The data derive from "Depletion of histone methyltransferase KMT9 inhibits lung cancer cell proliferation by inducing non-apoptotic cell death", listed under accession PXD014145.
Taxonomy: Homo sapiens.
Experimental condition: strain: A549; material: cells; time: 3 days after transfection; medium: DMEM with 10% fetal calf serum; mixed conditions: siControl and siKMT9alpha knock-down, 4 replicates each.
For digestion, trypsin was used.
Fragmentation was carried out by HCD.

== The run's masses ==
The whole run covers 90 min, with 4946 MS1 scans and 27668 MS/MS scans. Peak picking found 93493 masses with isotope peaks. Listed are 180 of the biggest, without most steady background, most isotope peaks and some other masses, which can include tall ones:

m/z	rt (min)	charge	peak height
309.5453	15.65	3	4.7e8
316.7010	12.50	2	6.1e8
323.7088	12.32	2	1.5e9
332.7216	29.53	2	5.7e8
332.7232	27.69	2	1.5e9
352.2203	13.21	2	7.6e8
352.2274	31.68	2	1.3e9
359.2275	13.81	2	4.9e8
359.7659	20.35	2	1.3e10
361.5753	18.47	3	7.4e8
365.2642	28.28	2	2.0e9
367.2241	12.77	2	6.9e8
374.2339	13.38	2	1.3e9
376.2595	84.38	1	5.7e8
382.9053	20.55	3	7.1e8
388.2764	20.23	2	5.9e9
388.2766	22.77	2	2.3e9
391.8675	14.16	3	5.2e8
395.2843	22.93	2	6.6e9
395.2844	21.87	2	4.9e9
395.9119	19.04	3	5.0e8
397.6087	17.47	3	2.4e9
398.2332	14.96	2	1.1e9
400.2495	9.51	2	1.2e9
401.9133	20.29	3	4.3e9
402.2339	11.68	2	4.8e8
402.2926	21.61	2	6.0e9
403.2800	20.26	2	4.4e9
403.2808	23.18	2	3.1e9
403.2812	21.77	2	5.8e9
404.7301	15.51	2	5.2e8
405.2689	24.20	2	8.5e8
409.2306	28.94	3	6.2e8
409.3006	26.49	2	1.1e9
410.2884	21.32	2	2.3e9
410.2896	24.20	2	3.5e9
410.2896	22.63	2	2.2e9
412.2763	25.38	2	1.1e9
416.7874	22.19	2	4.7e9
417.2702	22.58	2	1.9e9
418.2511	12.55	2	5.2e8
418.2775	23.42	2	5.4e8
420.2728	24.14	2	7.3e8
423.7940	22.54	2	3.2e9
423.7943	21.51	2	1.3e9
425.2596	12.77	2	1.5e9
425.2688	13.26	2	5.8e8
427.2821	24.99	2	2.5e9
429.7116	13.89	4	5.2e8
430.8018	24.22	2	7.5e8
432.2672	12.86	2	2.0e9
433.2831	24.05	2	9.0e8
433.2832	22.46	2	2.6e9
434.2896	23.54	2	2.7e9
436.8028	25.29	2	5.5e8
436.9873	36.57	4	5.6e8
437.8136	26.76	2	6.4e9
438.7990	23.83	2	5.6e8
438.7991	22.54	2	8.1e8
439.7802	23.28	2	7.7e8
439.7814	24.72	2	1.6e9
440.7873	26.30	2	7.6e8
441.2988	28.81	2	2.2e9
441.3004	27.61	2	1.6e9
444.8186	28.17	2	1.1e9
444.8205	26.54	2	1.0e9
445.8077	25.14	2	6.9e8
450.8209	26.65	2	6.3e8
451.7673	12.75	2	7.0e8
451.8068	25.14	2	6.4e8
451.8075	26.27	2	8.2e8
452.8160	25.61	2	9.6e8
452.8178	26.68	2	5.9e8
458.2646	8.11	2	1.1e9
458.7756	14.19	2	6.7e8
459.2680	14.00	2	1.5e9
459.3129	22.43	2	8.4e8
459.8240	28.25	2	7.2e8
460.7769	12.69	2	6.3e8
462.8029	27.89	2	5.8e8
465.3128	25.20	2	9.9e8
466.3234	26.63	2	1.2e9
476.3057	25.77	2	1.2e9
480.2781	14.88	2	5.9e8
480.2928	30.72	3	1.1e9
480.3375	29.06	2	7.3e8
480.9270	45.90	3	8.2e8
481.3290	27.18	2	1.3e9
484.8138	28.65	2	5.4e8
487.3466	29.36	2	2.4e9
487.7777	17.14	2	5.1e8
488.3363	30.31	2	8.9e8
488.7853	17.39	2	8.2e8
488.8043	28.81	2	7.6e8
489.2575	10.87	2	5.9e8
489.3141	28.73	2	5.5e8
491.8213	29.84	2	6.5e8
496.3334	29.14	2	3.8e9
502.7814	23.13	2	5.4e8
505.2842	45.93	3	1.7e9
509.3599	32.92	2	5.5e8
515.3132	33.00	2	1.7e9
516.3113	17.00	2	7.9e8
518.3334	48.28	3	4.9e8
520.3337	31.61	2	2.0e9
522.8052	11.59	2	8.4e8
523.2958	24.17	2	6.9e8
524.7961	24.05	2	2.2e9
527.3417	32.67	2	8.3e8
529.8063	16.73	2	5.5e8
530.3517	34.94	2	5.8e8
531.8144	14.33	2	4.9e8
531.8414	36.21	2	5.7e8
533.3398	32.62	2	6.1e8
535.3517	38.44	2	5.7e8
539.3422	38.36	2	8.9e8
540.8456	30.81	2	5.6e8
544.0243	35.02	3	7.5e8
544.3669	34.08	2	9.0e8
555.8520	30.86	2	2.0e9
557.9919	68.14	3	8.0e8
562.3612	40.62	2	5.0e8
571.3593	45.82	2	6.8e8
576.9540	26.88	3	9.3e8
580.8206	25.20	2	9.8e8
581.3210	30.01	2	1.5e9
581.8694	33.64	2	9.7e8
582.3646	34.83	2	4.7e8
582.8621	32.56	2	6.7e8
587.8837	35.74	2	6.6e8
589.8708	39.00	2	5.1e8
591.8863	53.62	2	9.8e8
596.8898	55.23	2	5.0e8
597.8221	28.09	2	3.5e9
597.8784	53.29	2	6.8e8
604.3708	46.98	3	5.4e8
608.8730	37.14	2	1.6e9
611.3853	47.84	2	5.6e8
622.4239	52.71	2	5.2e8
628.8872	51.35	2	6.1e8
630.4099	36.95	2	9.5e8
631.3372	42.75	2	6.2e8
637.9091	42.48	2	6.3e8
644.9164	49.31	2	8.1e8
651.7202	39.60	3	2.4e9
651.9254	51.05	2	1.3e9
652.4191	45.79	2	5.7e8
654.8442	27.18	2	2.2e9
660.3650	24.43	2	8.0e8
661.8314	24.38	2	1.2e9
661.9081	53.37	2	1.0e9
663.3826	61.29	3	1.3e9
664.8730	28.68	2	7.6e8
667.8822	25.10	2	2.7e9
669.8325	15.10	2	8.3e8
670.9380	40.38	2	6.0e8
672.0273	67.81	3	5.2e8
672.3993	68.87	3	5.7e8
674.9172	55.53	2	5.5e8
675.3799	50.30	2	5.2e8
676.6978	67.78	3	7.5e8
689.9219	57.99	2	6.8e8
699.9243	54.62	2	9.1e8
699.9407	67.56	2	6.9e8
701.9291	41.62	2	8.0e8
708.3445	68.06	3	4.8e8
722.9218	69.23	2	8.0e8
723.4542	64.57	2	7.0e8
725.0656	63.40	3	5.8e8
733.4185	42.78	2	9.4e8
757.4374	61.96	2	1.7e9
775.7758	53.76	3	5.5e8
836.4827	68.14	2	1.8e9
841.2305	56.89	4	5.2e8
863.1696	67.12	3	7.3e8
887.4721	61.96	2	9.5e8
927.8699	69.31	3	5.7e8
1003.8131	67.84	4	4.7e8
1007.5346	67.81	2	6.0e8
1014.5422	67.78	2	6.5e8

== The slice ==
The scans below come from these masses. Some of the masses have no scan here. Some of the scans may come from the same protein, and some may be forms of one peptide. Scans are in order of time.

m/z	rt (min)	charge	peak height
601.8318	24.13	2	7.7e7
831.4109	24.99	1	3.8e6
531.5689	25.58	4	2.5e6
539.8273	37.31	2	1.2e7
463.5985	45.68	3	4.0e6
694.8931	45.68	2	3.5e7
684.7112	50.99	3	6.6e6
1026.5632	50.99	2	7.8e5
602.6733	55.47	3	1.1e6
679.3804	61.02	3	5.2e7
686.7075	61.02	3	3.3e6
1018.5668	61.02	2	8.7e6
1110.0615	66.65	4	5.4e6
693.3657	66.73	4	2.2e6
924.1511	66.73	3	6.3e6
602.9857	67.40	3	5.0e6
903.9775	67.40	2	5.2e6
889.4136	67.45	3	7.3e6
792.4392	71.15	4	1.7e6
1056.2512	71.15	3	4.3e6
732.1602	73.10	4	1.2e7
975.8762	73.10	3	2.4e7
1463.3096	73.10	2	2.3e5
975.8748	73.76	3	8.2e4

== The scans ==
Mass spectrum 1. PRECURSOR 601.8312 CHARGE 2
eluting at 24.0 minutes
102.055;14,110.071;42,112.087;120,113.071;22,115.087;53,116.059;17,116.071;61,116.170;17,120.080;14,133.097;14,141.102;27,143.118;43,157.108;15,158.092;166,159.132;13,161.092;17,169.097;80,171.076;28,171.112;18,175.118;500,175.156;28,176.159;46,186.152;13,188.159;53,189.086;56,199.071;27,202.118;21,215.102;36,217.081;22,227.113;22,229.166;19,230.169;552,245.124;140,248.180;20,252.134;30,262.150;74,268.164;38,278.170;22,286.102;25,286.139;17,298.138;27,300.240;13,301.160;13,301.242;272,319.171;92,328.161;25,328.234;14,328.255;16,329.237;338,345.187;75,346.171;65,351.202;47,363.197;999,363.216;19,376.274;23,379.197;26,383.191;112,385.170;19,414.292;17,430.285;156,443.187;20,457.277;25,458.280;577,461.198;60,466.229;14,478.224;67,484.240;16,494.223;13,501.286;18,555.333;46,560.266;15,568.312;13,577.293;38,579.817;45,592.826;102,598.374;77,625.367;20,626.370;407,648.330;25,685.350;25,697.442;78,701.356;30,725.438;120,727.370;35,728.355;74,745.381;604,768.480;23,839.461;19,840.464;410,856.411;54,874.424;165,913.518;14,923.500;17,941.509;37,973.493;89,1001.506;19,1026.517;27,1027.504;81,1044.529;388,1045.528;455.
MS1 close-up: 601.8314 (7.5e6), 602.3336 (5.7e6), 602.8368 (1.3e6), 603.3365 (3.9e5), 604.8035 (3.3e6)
What each peak is: 363.197: y3 | 745.381: y7 | 458.280: b2 | 230.169: intact tag | 175.118: y1 | 840.464: b6 | 626.370: b4 | 329.237: b1 | 301.242: a1 | 158.092: y1-NH3 | 874.424: y8 | 430.285: a2 | 245.124: y2-NH3 | 725.438: b5 | 112.087: imm(R-NH3) | 383.191: internal-PAVD | 592.826: precursor-H2O++ | 169.097: internal-PA | 697.442: a5 | 598.374: a4 | 345.187: y3-H2O | 728.355: y7-NH3 | 262.150: y2 | 478.224: y4 | 346.171: y3-NH3 | 461.198: y4-NH3 | 189.086: internal-TS | 856.411: y8-H2O | 555.333: b3 | 143.118: internal-AV-CO | 268.164: internal-PAV | 577.293: y5 | 941.509: b7 | 215.102: internal-VD | 727.370: y7-H2O | 171.076: internal-TS-H2O | 298.138: internal-EPA | 141.102: internal-PA-CO | 199.071: internal-DT-H2O | 648.330: y6 | 217.081: internal-DT | 171.112: internal-AV | 286.139: internal-AVD | 923.500: b7-H2O | 161.092: internal-TS-CO | 484.240: internal-PAVDT | 560.266: y5-NH3 | 157.108: y1-H2O | 102.055: imm(E) | 913.518: a7
Best match: [+229.1629]-VEPAVDTSR (prob. 0.99)

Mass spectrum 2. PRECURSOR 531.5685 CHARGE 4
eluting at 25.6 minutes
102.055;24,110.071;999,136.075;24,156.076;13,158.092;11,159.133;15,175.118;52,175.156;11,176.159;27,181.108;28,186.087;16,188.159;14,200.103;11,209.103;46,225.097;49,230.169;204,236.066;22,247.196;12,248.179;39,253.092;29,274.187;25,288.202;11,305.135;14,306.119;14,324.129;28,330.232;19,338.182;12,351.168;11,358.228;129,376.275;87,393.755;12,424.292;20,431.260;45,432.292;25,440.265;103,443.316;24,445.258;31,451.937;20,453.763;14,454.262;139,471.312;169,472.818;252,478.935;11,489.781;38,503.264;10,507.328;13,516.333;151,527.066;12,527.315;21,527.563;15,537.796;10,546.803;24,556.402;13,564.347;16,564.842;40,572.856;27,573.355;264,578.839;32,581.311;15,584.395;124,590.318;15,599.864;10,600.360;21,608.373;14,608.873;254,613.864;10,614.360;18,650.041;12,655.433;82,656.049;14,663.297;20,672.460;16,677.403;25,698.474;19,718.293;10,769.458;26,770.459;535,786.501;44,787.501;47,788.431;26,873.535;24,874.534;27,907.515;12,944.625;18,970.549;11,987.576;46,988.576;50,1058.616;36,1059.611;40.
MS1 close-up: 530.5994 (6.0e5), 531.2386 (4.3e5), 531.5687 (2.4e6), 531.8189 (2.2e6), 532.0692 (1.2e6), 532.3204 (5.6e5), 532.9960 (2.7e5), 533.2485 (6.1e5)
What each peak is: 110.071: imm(H) | 770.459: b5 | 573.355: y6++ | 608.873: y7++ | 472.818: y4++ | 230.169: intact tag | 471.312: b2 | 516.333: y5++ | 454.262: b6++ | 358.228: b1 | 584.395: b3 | 376.275: y1 | 655.433: b4 | 225.097: internal-DH-CO | 209.103: internal-HA | 564.842: y6-NH3++ | 489.781: b7++ | 445.258: b6-H2O++ | 253.092: internal-DH | 324.129: internal-ADH | 181.108: internal-HA-CO | 677.403: y8++ | 443.316: a2 | 546.803: b8++ | 600.360: y7-NH3++ | 527.315: precursor-NH3++++ | 424.292: y3++ | 451.937: y8+++ | 330.232: a1 | 944.625: y4 | 186.087: internal-AN | 564.347: y6-H2O++ | 590.318: b9++ | 581.311: b9-H2O++ | 527.563: precursor-NH3++++ isotope | 507.328: y5-H2O++ | 556.402: a3 | 907.515: b6 | 527.066: precursor-H2O++++ | 158.092: internal-AN-CO | 599.864: y7-H2O++ | 537.796: b8-H2O++
Best match: [+229.1629]-QLLADHANSPNK[+229.1629]K[+229.1629] (prob. 0.99)

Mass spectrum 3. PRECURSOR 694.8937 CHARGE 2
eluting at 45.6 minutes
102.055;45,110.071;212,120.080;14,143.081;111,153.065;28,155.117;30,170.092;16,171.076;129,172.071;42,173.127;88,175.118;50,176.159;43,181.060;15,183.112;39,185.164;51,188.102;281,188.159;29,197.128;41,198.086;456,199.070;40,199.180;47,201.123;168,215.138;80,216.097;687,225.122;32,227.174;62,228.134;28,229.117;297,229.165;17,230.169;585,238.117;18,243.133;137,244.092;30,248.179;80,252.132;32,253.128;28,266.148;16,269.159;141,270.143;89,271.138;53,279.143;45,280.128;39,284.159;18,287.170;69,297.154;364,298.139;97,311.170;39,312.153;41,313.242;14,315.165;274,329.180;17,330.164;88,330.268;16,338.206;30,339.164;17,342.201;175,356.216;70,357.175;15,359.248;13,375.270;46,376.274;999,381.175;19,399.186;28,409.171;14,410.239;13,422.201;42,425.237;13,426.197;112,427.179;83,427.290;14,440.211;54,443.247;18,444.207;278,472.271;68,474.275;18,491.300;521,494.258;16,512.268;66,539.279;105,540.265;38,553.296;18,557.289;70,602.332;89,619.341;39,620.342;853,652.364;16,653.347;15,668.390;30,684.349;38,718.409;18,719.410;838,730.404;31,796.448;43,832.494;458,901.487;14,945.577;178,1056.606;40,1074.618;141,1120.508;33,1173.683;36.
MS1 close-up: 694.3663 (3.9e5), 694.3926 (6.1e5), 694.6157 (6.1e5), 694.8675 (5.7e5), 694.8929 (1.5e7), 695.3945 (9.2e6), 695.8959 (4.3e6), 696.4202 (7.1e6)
What each peak is: 376.274: y1 | 620.342: y3 | 719.410: y4 | 216.097: b2 | 230.169: intact tag | 491.300: y2 | 832.494: y5 | 198.086: b2-H2O | 297.154: b3-H2O | 229.117: internal-VE | 188.102: a2 | 444.207: b4 | 315.165: b3 | 945.577: y6 | 342.201: internal-VEL | 201.123: internal-TV | 1074.618: y7 | 243.133: internal-EL | 426.197: b4-H2O | 539.279: b5-H2O | 298.139: b3-NH3 | 602.332: y3-H2O | 330.164: internal-TVE | 173.127: internal-TV-CO | 427.179: b4-NH3 | 215.138: internal-EL-CO | 557.289: b5 | 356.216: internal-ELL | 287.170: a3 | 227.174: internal-LL | 199.180: internal-LL-CO | 102.055: imm(E) | 312.153: internal-TVE-H2O | 199.070: b2-NH3 | 1056.606: y7-H2O | 183.112: internal-TV-H2O | 540.265: b5-NH3 | 1173.683: y8 | 225.122: internal-EL-H2O | 338.206: internal-ELL-H2O | 443.247: internal-TVEL | 474.275: y2-NH3 | 652.364: b6-H2O | 653.347: b6-NH3 | 359.248: y1-NH3
Best match: NTVELLVEDK[+229.1629] (prob. 0.99)

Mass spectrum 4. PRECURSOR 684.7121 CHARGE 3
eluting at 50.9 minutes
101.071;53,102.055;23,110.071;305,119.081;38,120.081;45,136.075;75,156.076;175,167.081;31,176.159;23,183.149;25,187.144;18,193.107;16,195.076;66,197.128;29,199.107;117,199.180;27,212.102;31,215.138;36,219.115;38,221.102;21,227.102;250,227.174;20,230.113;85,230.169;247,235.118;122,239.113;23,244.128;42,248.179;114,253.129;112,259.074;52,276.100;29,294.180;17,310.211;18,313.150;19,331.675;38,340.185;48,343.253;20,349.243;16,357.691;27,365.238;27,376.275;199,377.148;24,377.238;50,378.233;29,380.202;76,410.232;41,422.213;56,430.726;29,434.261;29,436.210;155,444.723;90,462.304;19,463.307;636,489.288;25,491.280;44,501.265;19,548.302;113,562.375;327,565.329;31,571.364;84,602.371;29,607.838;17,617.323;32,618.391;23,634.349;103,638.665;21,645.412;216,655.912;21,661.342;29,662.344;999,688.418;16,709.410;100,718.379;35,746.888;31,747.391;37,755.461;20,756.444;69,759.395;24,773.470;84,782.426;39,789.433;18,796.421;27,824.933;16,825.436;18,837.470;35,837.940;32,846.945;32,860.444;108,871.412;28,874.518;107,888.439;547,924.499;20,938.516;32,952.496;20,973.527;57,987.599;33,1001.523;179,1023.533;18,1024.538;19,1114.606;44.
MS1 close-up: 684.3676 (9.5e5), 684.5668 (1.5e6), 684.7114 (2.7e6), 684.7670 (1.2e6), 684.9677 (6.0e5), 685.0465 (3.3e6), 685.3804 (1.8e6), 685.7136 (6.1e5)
What each peak is: 662.344: b5 | 463.307: y2 | 888.439: b7 | 562.375: y3 | 227.102: internal-PE | 230.169: intact tag | 645.412: y4-CH4SO | 376.275: y1 | 1001.523: b8 | 199.107: internal-PE-CO | 548.302: b4 | 860.444: a7 | 874.518: y6-CH4SO | 634.349: a5 | 709.410: y4 | 230.113: internal-TQ | 773.470: y5-CH4SO | 973.527: a8 | 101.071: imm(Q) | 377.238: b1 | 340.185: internal-PEL | 120.081: imm(F) | 1114.606: b9 | 491.280: b3 | 410.232: y5-H2O++ | 215.138: internal-LT | 837.470: y5 | 987.599: y7-CH4SO | 938.516: y6 | 212.102: internal-NP | 434.261: b2 | 197.128: internal-LT-H2O | 276.100: internal-QM[+15.9949] | 871.412: b7-NH3 | 199.180: internal-LL-CO | 759.395: b6 | 377.148: internal-TQM[+15.9949] | 102.055: imm(E) | 227.174: internal-LL | 187.144: internal-LT-CO | 349.243: a1
Best match: [+229.1629]-FGGGNPELLTQM[+15.9949]VSK[+229.1629] (prob. 0.99)

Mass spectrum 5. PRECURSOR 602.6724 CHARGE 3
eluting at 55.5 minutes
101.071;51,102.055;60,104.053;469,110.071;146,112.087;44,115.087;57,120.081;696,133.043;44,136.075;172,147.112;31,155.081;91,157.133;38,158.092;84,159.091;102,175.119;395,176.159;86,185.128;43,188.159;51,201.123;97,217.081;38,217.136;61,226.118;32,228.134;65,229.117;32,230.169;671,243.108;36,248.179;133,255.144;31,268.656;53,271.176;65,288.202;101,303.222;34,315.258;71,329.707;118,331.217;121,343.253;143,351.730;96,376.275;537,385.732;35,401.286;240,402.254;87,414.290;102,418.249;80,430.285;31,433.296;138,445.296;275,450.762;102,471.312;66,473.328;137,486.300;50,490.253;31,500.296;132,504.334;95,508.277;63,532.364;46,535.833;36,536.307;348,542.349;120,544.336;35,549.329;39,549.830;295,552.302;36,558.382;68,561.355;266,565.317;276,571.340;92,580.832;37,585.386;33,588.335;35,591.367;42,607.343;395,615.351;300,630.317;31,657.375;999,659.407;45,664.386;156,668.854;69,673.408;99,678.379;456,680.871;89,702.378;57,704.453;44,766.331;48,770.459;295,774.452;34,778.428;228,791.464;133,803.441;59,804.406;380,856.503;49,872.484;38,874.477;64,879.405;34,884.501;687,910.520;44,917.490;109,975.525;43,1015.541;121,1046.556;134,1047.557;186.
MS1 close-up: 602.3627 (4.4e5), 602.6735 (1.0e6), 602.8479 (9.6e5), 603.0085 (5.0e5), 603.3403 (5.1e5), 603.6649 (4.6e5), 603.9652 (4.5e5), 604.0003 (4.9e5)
What each peak is: 657.375: b5 | 884.501: b7 | 230.169: intact tag | 376.275: y1 | 104.053: imm(M) | 678.379: y4 | 607.343: y3 | 536.307: y2 | 770.459: b6 | 343.253: b1 | 791.464: y5 | 1015.541: b8 | 542.349: b4 | 414.290: b2 | 315.258: a1 | 471.312: b3 | 268.656: y2++ | 856.503: a7 | 133.043: imm(C(cam))
Best match: [+229.1629]-IAGADINMLAAC[+57.0215]K[+229.1629] (prob. 0.99)

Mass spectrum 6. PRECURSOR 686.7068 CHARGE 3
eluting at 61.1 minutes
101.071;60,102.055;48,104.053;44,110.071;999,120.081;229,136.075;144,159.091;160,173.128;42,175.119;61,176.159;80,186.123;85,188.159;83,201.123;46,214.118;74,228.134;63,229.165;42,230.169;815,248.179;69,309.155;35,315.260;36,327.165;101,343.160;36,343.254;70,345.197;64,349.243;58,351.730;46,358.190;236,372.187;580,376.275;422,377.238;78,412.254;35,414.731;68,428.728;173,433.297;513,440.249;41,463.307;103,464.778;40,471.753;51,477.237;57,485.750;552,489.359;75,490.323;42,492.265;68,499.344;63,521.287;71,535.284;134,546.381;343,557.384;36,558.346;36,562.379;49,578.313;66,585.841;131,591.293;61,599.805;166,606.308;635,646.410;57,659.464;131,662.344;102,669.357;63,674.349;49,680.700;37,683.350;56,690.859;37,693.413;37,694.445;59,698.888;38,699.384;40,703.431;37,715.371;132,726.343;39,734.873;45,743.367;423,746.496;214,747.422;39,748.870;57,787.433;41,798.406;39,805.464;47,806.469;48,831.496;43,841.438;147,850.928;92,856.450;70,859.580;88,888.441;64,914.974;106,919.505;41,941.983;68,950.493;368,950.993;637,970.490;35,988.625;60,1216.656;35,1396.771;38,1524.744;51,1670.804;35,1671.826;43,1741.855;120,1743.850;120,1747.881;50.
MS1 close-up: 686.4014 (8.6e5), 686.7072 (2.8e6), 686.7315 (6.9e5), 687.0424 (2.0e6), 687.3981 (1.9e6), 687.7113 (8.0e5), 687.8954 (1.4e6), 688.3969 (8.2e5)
What each peak is: none
Best match: unidentified

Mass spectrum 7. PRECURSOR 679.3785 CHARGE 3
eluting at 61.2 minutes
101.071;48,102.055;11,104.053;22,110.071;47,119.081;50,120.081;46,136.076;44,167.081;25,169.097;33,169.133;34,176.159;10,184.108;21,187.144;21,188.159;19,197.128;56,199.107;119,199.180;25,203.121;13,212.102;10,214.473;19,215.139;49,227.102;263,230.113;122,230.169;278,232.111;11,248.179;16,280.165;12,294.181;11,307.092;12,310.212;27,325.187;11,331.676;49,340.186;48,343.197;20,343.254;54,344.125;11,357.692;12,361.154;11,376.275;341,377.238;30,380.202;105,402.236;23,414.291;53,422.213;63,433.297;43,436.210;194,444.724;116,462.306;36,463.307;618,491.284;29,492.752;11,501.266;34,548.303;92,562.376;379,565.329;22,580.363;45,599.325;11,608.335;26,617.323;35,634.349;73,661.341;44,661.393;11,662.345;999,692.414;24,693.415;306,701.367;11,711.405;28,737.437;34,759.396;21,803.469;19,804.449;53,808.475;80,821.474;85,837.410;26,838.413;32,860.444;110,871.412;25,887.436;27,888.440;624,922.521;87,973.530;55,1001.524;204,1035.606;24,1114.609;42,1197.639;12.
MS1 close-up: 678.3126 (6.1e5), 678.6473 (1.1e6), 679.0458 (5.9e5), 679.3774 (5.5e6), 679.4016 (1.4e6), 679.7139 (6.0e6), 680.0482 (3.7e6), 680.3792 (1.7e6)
Compared with scan 4, this peptide measures about 16.00 Da lighter. Recurring here: scan 4's b5, b6, b7, b8, b9, y1, y2 and y3. Moved by the same mass: scan 4's y4 to 693.415, y5 to 821.474, y6 to 922.521.
What each peak is: 662.345: b5 | 888.440: b7 | 463.307: y2 | 562.376: y3 | 376.275: y1 | 693.415: y4 | 230.169: intact tag | 227.102: internal-PE | 1001.524: b8 | 230.113: internal-TQ | 199.107: internal-PE-CO | 860.444: a7 | 548.303: b4 | 922.521: y6 | 821.474: y5 | 634.349: a5 | 197.128: internal-LT-H2O | 973.530: a8 | 804.449: y5-NH3 | 215.139: internal-LT | 101.071: imm(Q) | 340.186: internal-PEL | 120.081: imm(F) | 1114.609: b9 | 377.238: b1 | 491.284: b3 | 871.412: b7-NH3 | 1035.606: y7 | 402.236: y5-H2O++ | 104.053: imm(M) | 187.144: internal-LT-CO | 759.396: b6 | 184.108: internal-NP-CO | 343.197: internal-LTQ | 803.469: y5-H2O | 1197.639: b10-H2O | 325.187: internal-LTQ-H2O | 361.154: internal-TQM | 102.055: imm(E) | 212.102: internal-NP
Best match: [+229.1629]-FGGGNPELLTQMVSK[+229.1629] (prob. 0.99)

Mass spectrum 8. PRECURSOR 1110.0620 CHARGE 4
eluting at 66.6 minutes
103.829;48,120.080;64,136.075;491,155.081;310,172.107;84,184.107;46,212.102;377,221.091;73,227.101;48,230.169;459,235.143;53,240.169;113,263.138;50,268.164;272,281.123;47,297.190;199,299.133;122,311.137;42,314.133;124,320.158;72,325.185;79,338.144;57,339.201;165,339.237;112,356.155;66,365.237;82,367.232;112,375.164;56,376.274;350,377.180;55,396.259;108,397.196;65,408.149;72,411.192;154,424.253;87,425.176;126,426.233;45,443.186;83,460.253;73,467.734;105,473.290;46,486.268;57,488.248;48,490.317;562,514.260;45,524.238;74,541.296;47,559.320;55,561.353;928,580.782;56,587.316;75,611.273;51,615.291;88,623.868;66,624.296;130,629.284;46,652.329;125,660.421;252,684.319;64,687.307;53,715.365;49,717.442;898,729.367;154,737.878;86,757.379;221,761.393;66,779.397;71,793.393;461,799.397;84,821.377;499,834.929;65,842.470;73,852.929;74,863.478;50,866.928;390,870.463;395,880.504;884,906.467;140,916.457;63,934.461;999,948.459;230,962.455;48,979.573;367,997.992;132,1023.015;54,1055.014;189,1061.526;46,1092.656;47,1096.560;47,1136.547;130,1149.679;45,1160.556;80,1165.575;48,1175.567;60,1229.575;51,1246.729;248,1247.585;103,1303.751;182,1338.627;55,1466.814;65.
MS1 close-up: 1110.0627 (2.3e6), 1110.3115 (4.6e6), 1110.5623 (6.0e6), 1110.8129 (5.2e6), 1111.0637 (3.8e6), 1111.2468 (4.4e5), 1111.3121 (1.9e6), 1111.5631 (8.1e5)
What each peak is: 934.461: b6 | 561.353: y3 | 717.442: y5 | 880.504: y6 | 490.317: y2 | 821.377: b5 | 136.075: imm(Y) | 793.393: b12++ | 230.169: intact tag | 870.463: b6-CH4SO | 866.928: b13++ | 212.102: internal-PN | 979.573: y7 | 376.274: y1 | 155.081: internal-GP | 268.164: internal-PGL | 660.421: y4 | 1246.729: y10 | 948.459: b14++ | 757.379: b5-CH4SO | 1055.014: b16++ | 1303.751: y11 | 339.201: internal-PLQ | 729.367: b11++ | 411.192: b5++ | 906.467: a6 | 997.992: b15++ | 624.296: b9++ | 1136.547: b17++ | 652.329: internal-PESPLQ | 314.133: internal-PES | 299.133: internal-PNS | 367.232: internal-PGLV | 467.734: b6++ | 1247.585: b9 | 615.291: b9-H2O++ | 443.186: internal-PNSGS | 365.237: a1 | 1160.556: b8 | 325.185: internal-GPGL | 587.316: internal-PGLVYG | 221.091: internal-YG | 320.158: internal-VYG | 623.868: y10++ | 356.155: internal-PNSG | 1466.814: y12 | 120.080: imm(F) | 684.319: b4 | 916.457: b6-H2O | 486.268: internal-PLQF | 375.164: internal-NYP | 580.782: b8++ | 377.180: internal-YVN | 235.143: internal-YV-CO | 1229.575: b9-H2O | 863.478: y6-NH3 | 263.138: internal-YV | 227.101: internal-PE | 281.123: internal-PNS-H2O | 1096.560: b8-CH4SO | 1092.656: y8 | 184.107: internal-PN-CO | 473.290: y2-NH3 | 1149.679: y9 | 426.233: internal-SPLQ | 311.137: internal-FY
Best match: [+229.1629]-YM[+15.9949]GSHIPESPLQFYVNYPNSGSVSAYGPGLVYGVANK[+229.1629] (prob. 0.99)

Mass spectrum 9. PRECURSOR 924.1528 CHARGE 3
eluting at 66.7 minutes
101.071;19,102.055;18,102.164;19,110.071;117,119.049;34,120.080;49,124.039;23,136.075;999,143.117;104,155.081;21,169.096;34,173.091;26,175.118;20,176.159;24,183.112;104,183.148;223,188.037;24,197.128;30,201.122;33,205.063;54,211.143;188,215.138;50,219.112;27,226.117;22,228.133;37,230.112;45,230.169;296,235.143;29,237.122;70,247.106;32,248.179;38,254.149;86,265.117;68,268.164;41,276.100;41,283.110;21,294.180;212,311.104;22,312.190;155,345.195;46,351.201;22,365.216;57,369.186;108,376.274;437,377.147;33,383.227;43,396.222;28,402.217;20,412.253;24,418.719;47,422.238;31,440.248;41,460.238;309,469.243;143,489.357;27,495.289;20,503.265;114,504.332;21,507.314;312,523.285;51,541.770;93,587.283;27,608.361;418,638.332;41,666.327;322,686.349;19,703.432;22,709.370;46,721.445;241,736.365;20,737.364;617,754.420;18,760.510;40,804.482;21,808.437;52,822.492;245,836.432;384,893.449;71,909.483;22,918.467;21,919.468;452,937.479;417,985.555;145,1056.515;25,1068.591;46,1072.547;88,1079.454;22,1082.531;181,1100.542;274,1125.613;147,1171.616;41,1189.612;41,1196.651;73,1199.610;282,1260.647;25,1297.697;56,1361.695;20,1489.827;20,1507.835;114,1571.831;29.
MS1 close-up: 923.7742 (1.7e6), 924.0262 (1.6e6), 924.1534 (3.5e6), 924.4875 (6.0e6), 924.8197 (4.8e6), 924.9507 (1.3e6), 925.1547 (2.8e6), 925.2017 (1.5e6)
What each peak is: 136.075: imm(Y) | 737.364: b5 | 919.468: b7-H2O | 376.274: y1 | 608.361: y3 | 937.479: b7 | 836.432: b6 | 666.327: b4 | 507.314: y2 | 230.169: intact tag | 1199.610: b9 | 1100.542: b8 | 822.492: y5 | 721.445: y4 | 183.148: internal-PL-CO | 294.180: internal-PLT-H2O | 211.143: internal-PL | 1082.531: b8-H2O | 312.190: internal-PLT | 1125.613: y8-CH4SO | 985.555: y6 | 503.265: b3 | 1507.835: y12-CH4SO | 183.112: internal-VT-H2O | 1072.547: a8 | 1196.651: y9-CH4SO | 237.122: internal-TY-CO | 265.117: internal-TY | 1297.697: y10-CH4SO | 205.063: internal-GM[+15.9949] | 808.437: a6 | 215.138: internal-LT | 709.370: a5 | 1068.591: y7-CH4SO | 345.195: b1 | 230.112: internal-TAG | 383.227: internal-PLTA | 440.248: internal-PLTAG | 1189.612: y8 | 638.332: a4 | 276.100: internal-AGM[+15.9949] | 1171.616: a9 | 201.122: internal-VT | 377.147: internal-TAGM[+15.9949] | 247.106: internal-TY-H2O | 197.128: internal-VP | 1571.831: y12 | 587.283: internal-PLTAGM[+15.9949] | 173.091: internal-TA | 1260.647: y9 | 311.104: internal-M[+15.9949]Y | 703.432: y4-H2O | 909.483: a7 | 283.110: internal-M[+15.9949]Y-CO | 155.081: internal-TA-H2O | 804.482: y5-H2O | 918.467: precursor-NH3+++ | 1361.695: y10 | 402.217: b2
Best match: [+229.1629]-DGTYAVTYVPLTAGM[+15.9949]YTLTMK[+229.1629] (prob. 0.99)

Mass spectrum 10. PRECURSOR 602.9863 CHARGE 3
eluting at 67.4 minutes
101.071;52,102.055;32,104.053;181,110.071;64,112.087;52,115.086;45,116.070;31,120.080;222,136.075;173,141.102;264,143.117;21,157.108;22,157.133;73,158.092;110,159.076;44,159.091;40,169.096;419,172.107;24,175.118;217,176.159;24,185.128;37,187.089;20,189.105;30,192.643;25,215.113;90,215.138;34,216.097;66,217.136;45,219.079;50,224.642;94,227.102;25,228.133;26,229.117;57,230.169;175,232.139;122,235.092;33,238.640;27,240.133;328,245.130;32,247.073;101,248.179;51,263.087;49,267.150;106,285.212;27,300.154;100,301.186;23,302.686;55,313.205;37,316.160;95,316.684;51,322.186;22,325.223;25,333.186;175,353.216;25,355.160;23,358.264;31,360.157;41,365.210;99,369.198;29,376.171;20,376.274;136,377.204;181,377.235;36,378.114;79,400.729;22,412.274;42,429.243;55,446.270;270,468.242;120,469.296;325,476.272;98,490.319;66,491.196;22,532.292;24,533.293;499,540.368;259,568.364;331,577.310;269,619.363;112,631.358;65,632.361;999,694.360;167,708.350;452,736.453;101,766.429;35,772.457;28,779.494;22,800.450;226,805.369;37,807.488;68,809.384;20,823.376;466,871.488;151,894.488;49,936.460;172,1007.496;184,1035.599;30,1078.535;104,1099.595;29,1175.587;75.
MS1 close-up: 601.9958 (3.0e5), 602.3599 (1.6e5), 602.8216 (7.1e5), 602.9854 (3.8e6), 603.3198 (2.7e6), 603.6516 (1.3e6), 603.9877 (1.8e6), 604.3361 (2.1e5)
What each peak is: 632.361: b4 | 533.293: b3 | 823.376: y7 | 708.350: y6 | 169.096: internal-PA | 568.364: b4-CH4SO | 240.133: internal-PAA | 469.296: b3-CH4SO | 446.270: y4 | 577.310: y5 | 141.102: internal-PA-CO | 800.450: b6 | 175.118: y1 | 1007.496: y9 | 104.053: imm(M) | 377.204: b1 | 333.186: y3 | 230.169: intact tag | 936.460: y8 | 871.488: b7 | 232.139: y2 | 468.242: internal-PAALD | 158.092: y1-NH3 | 1078.535: y10 | 247.073: internal-DM | 736.453: b6-CH4SO | 300.154: internal-ALD | 476.272: b2 | 316.160: y3-NH3 | 215.113: y2-NH3 | 378.114: internal-DMM | 1175.587: y11 | 157.133: internal-AL-CO | 807.488: b7-CH4SO | 229.117: internal-LD | 429.243: y4-NH3 | 112.087: imm(R-NH3) | 219.079: internal-DM-CO | 263.087: internal-MM | 217.136: internal-ML-CO | 159.076: internal-TG | 412.274: b2-CH4SO | 360.157: internal-LDM | 805.369: y7-H2O | 185.128: internal-AL | 215.138: internal-LT | 235.092: internal-MM-CO | 245.130: internal-ML | 1035.599: b9-CH4SO | 1099.595: b9 | 772.457: a6 | 353.216: internal-VGVP | 491.196: internal-LDMM | 157.108: y1-H2O | 376.171: internal-MML
Best match: [+229.1629]-M[+15.9949]VGVPAALDMMLTGR (prob. 0.99)

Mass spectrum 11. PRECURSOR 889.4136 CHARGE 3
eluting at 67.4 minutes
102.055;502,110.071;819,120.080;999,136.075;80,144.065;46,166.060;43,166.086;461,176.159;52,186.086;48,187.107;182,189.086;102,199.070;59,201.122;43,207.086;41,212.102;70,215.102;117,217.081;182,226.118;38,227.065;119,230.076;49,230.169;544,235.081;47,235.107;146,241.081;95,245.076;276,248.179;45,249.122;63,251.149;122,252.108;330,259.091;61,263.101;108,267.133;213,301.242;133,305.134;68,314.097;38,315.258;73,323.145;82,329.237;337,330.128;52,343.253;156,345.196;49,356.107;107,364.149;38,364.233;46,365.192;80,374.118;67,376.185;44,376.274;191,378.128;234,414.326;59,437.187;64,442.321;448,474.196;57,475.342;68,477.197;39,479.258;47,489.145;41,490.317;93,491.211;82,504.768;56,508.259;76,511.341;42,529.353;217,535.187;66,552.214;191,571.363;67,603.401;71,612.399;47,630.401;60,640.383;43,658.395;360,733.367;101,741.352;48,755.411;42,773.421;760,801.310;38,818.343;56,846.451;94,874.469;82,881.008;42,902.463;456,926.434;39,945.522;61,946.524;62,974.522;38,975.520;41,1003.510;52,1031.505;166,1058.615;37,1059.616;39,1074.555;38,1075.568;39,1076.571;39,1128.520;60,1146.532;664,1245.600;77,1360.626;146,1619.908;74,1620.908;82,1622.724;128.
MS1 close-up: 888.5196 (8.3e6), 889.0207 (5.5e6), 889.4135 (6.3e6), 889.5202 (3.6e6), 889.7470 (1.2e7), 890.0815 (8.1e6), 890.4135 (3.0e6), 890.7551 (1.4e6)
What each peak is: 120.080: imm(F) | 110.071: imm(H) | 773.421: b5 | 1146.532: b8 | 230.169: intact tag | 102.055: imm(E) | 166.086: y1 | 902.463: b6 | 442.321: b2 | 658.395: b4 | 329.237: b1 | 252.108: internal-HN | 245.076: internal-ED | 378.128: internal-DFD | 529.353: b3 | 267.133: y2 | 187.107: internal-DV-CO | 217.081: internal-SE | 1031.505: b7 | 1360.626: b10 | 235.107: internal-DF-CO | 301.242: a1 | 1622.724: b12 | 251.149: internal-IH | 227.065: internal-ED-H2O | 215.102: internal-DV | 263.101: internal-DF | 356.107: internal-EDE-H2O | 189.086: internal-SE-CO | 241.081: internal-EE-H2O | 491.211: internal-DFDI | 874.469: a6 | 323.145: internal-HNA | 365.192: internal-IHN | 1245.600: b9 | 374.118: internal-EDE | 437.187: internal-HNAN | 249.122: y2-H2O | 259.091: internal-EE | 1128.520: b8-H2O | 630.401: a4 | 414.326: a2 | 199.070: internal-SE-H2O | 818.343: y7 | 330.128: internal-DVD | 1003.510: a7 | 230.076: internal-ND | 186.086: internal-NA | 479.258: internal-DIIH | 364.233: internal-IIH | 376.185: internal-FDI | 640.383: b4-H2O | 201.122: internal-LS | 755.411: b5-H2O | 511.341: b3-H2O | 489.145: internal-DEED | 477.197: internal-DVDF | 801.310: y7-NH3 | 364.149: y3-H2O
Best match: [+229.1629]-VLSEDEEDVDFDIIHNANDTF (prob. 0.99)

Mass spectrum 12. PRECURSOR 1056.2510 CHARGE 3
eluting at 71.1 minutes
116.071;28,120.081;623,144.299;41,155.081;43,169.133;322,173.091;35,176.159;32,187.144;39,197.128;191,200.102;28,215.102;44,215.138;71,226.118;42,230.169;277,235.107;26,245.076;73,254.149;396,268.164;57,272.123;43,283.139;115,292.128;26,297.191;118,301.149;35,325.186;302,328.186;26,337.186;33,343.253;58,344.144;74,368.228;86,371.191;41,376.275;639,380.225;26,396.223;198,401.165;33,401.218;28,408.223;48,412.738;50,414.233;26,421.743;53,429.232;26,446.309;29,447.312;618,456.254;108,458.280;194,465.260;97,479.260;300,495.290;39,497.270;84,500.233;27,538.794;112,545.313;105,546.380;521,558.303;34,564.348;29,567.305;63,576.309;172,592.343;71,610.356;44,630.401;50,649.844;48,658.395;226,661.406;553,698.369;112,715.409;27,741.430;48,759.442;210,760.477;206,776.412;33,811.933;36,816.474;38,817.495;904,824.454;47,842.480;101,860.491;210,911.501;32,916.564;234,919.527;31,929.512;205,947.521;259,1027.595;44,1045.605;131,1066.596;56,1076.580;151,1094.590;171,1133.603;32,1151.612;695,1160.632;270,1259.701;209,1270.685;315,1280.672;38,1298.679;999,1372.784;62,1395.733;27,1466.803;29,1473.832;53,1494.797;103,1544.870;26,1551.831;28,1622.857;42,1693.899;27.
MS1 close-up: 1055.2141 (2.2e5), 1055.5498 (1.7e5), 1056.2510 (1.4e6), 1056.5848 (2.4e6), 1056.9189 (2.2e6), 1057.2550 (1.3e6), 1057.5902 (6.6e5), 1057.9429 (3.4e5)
What each peak is: 1298.679: b10 | 817.495: y6 | 1151.612: b9 | 376.275: y1 | 120.081: imm(F) | 447.312: y2 | 661.406: y4 | 546.380: y3 | 254.149: internal-PVG | 169.133: internal-PV-CO | 1270.685: a10 | 325.186: internal-PVGA | 230.169: intact tag | 1160.632: y9 | 947.521: b7 | 916.564: y7 | 658.395: b4 | 860.491: b6 | 759.442: b5 | 1259.701: y10 | 760.477: y5 | 929.512: b7-H2O | 396.223: internal-PVGAA | 458.280: b2 | 197.128: internal-PV | 1094.590: b8 | 1076.580: b8-H2O | 1045.605: y8 | 545.313: b3 | 1494.797: b12 | 842.480: b6-H2O | 497.270: internal-PVGAAT | 344.144: internal-VDE | 245.076: internal-DE | 215.138: internal-LT | 1372.784: y11 | 343.253: b1 | 1066.596: a8 | 1473.832: y12 | 630.401: a4 | 741.430: b5-H2O | 1027.595: y8-H2O | 215.102: internal-VD | 155.081: internal-AT-H2O | 272.123: internal-GVD | 1622.857: b14 | 371.191: internal-VGVD | 187.144: internal-LT-CO | 1280.672: b10-H2O | 301.149: internal-GAAT | 173.091: internal-AT | 401.165: internal-DEVG | 1133.603: b9-H2O | 919.527: a7 | 1466.803: a12 | 1551.831: b13 | 401.218: internal-GFPV | 200.102: internal-GAA | 1395.733: b11 | 1693.899: b15 | 429.232: internal-TLVD | 328.186: internal-LVD | 235.107: internal-SF | 292.128: internal-SFG | 1544.870: y13
Best match: [+229.1629]-LDSLTTSFGFPVGAATLVDEVGVDVAK[+229.1629] (prob. 0.99)

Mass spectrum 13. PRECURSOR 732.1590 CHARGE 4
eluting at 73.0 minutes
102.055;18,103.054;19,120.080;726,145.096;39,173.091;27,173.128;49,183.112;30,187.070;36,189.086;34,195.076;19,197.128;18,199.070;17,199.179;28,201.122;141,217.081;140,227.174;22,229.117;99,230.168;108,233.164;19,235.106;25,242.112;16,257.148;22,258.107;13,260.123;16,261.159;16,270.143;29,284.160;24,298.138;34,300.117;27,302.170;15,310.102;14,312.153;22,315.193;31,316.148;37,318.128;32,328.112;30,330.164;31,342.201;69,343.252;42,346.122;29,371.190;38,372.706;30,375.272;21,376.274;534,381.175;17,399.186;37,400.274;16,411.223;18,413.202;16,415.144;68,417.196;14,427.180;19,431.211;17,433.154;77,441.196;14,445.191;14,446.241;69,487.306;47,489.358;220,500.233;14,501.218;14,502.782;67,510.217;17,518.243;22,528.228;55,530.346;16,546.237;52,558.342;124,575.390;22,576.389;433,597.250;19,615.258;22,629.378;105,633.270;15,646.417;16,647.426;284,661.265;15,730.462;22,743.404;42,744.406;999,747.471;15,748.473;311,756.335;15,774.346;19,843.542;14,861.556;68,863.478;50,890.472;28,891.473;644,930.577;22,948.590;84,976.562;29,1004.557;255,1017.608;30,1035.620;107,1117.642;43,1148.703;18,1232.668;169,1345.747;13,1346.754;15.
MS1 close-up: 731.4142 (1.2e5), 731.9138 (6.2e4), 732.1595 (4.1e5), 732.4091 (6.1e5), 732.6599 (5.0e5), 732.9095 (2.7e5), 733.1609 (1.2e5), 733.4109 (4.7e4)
What each peak is: 744.406: b6 | 120.080: imm(F) | 891.473: b7 | 376.274: y1 | 576.389: y3 | 748.473: y5 | 647.426: y4 | 1004.557: b8 | 489.358: y2 | 1232.668: b10 | 201.122: internal-IS | 217.081: internal-SE | 558.342: b4 | 230.168: intact tag | 1035.620: y8 | 629.378: b5 | 229.117: internal-LD | 948.590: y7 | 433.154: internal-SETD | 342.201: internal-LLD | 861.556: y6 | 863.478: a7 | 173.128: internal-IS-CO | 487.306: b3 | 1117.642: b9 | 343.252: b1 | 145.096: internal-TA-CO | 316.148: internal-DIS | 187.070: internal-AD | 298.138: internal-DIS-H2O | 189.086: internal-SE-CO | 318.128: internal-SET | 330.164: internal-ISE | 183.112: internal-IS-H2O | 1017.608: y8-H2O | 328.112: internal-ETD-H2O | 346.122: internal-ETD | 976.562: a8 | 199.179: internal-LL-CO | 173.091: internal-TA | 300.117: internal-SET-H2O | 284.160: internal-SLT-H2O | 227.174: internal-LL | 312.153: internal-ISE-H2O | 730.462: y5-H2O | 930.577: y7-H2O | 233.164: internal-FL-CO | 102.055: imm(E) | 1148.703: y9 | 199.070: internal-SE-H2O | 431.211: internal-ISET | 400.274: b2 | 242.112: internal-TAS-H2O | 260.123: internal-TAS | 530.346: a4 | 261.159: internal-FL | 1346.754: b11 isotope | 302.170: internal-SLT | 417.196: internal-TDLS | 843.542: y6-H2O | 445.191: internal-DISE | 258.107: internal-AAD | 1345.747: b11
Best match: [+229.1629]-LGSAADFLLDISETDLSSLTASIK[+229.1629] (prob. 0.99)

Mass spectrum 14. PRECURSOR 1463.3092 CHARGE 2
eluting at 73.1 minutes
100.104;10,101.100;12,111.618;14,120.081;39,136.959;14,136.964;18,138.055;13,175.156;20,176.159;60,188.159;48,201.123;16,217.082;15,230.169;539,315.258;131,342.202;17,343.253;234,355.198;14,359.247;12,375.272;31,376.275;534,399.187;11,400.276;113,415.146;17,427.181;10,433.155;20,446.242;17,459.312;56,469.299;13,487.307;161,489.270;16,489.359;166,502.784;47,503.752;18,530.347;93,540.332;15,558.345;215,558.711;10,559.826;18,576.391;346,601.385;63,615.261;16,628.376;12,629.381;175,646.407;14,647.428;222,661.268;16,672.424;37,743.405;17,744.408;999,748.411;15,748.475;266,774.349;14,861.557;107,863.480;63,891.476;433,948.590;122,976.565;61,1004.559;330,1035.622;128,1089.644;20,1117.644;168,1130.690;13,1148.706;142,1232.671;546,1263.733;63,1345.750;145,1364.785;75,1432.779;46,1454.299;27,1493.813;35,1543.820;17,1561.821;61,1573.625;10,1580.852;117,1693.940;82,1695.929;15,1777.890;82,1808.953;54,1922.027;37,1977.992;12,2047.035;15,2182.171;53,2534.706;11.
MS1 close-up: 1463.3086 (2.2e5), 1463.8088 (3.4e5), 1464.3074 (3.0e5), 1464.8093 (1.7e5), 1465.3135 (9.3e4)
Same neutral mass as scan 13, in a different charge state and at about the same time. The peaks in common include scan 13's y2, y3, y4, y5, y6, y7, y8 and y9.
What each peak is: 744.408: b6 | 1232.671: b10 | 230.169: intact tag | 376.275: y1 | 891.476: b7 | 576.391: y3 | 1004.559: b8 | 748.475: y5 | 343.253: b1 | 647.428: y4 | 558.345: b4 | 629.381: b5 | 1117.644: b9 | 489.359: y2 | 487.307: b3 | 1345.750: b11 | 1148.706: y9 | 315.258: a1 | 1035.622: y8 | 948.590: y7 | 1580.852: y13 | 400.276: b2 | 861.557: y6 | 530.347: a4 | 1777.890: b15 | 1693.940: y14 | 1364.785: y11 | 1263.733: y10 | 601.385: a5 | 863.480: a7 | 1561.821: b13 | 976.565: a8 | 459.312: a3 | 1808.953: y15 | 1432.779: b12 | 120.081: imm(F) | 1493.813: y12 | 1454.299: precursor-H2O++ | 433.155: internal-SETD | 1089.644: a9 | 342.202: internal-LLD | 1543.820: b13-H2O | 489.270: internal-DFLL | 201.123: internal-IS | 217.082: internal-SE | 2047.035: b18-H2O | 540.332: b4-H2O | 469.299: b3-H2O | 1130.690: y9-H2O | 359.247: y1-NH3
Best match: [+229.1629]-LGSAADFLLDISETDLSSLTASIK[+229.1629] (prob. 0.99)

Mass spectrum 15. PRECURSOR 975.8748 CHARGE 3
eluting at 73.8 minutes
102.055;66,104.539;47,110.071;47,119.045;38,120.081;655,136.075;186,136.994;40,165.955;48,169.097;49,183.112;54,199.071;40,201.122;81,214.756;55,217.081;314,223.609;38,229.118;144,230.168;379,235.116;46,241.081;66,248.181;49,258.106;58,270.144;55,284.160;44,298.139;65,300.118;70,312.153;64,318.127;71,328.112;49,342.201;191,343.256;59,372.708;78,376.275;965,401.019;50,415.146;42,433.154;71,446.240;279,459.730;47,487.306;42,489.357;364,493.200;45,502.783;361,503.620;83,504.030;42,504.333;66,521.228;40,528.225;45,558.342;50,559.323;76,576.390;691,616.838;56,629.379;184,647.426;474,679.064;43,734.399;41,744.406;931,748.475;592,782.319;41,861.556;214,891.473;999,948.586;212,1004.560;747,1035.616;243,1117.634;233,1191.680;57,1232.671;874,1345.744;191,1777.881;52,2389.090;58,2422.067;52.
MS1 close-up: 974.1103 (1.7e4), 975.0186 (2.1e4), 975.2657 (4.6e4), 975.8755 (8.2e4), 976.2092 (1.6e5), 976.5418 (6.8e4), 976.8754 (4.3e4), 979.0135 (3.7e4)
The same neutral mass as scan 14, in a different charge state. Shared peaks include that scan's y1, y2, y3, y4, y5, y6, y7 and y8.
What each peak is: 891.473: b7 | 376.275: y1 | 744.406: b6 | 1232.671: b10 | 1004.560: b8 | 576.390: y3 | 120.081: imm(F) | 748.475: y5 | 647.426: y4 | 230.168: intact tag | 489.357: y2 | 217.081: internal-SE | 1035.616: y8 | 1117.634: b9 | 861.556: y6 | 948.586: y7 | 1345.744: b11 | 342.201: internal-LLD | 629.379: b5 | 229.118: internal-LD | 201.122: internal-IS | 433.154: internal-SETD | 318.127: internal-SET | 300.118: internal-SET-H2O | 102.055: imm(E) | 343.256: b1 | 258.106: internal-AAD | 183.112: internal-IS-H2O | 1777.881: b15 | 558.342: b4 | 487.306: b3 | 199.071: internal-SE-H2O
Best match: [+229.1629]-LGSAADFLLDISETDLSSLTASIK[+229.1629] (prob. 0.99)

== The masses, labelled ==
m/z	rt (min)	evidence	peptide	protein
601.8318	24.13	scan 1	[+229.1629]-VEPAVDTSR	FLNB
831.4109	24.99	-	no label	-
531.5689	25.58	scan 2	[+229.1629]-QLLADHANSPNK[+229.1629]K[+229.1629]	HADHA
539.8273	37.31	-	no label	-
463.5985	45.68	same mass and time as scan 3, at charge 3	NTVELLVEDK[+229.1629]	FLNB
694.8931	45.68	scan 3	NTVELLVEDK[+229.1629]	FLNB
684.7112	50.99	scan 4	[+229.1629]-FGGGNPELLTQM[+15.9949]VSK[+229.1629]	HADHA
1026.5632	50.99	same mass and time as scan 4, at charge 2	[+229.1629]-FGGGNPELLTQM[+15.9949]VSK[+229.1629]	HADHA
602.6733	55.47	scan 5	[+229.1629]-IAGADINMLAAC[+57.0215]K[+229.1629]	HADHA
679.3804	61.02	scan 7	[+229.1629]-FGGGNPELLTQMVSK[+229.1629]	HADHA
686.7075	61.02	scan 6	no label	-
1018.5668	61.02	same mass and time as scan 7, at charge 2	[+229.1629]-FGGGNPELLTQMVSK[+229.1629]	HADHA
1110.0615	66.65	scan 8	[+229.1629]-YM[+15.9949]GSHIPESPLQFYVNYPNSGSVSAYGPGLVYGVANK[+229.1629]	FLNB
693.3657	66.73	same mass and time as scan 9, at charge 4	[+229.1629]-DGTYAVTYVPLTAGM[+15.9949]YTLTMK[+229.1629]	FLNB
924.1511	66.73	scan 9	[+229.1629]-DGTYAVTYVPLTAGM[+15.9949]YTLTMK[+229.1629]	FLNB
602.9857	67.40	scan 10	[+229.1629]-M[+15.9949]VGVPAALDMMLTGR	HADHA
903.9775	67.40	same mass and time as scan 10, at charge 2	[+229.1629]-M[+15.9949]VGVPAALDMMLTGR	HADHA
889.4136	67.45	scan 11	[+229.1629]-VLSEDEEDVDFDIIHNANDTF	FLNB
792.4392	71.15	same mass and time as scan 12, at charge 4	[+229.1629]-LDSLTTSFGFPVGAATLVDEVGVDVAK[+229.1629]	HADHA
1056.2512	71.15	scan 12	[+229.1629]-LDSLTTSFGFPVGAATLVDEVGVDVAK[+229.1629]	HADHA
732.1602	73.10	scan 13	[+229.1629]-LGSAADFLLDISETDLSSLTASIK[+229.1629]	FLNB
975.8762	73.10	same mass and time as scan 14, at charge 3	[+229.1629]-LGSAADFLLDISETDLSSLTASIK[+229.1629]	FLNB
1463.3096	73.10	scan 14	[+229.1629]-LGSAADFLLDISETDLSSLTASIK[+229.1629]	FLNB
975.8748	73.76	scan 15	[+229.1629]-LGSAADFLLDISETDLSSLTASIK[+229.1629]	FLNB

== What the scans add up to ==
- Scans 1, 3, 8, 9, 11, 13, 14 and 15: 6 peptides of Filamin-B (FLNB, O75369). These scans cover residues 400-409, 787-807, 1187-1207, 1222-1230, 1802-1838 and 1920-1943 of its 2602 residues.
- Scans 2, 4, 5, 7, 10 and 12: 5 peptides of Trifunctional enzyme subunit alpha, mitochondrial (HADHA, P40939). These scans cover residues 99-111, 191-205, 571-597, 611-625 and 748-760 of its 763 residues.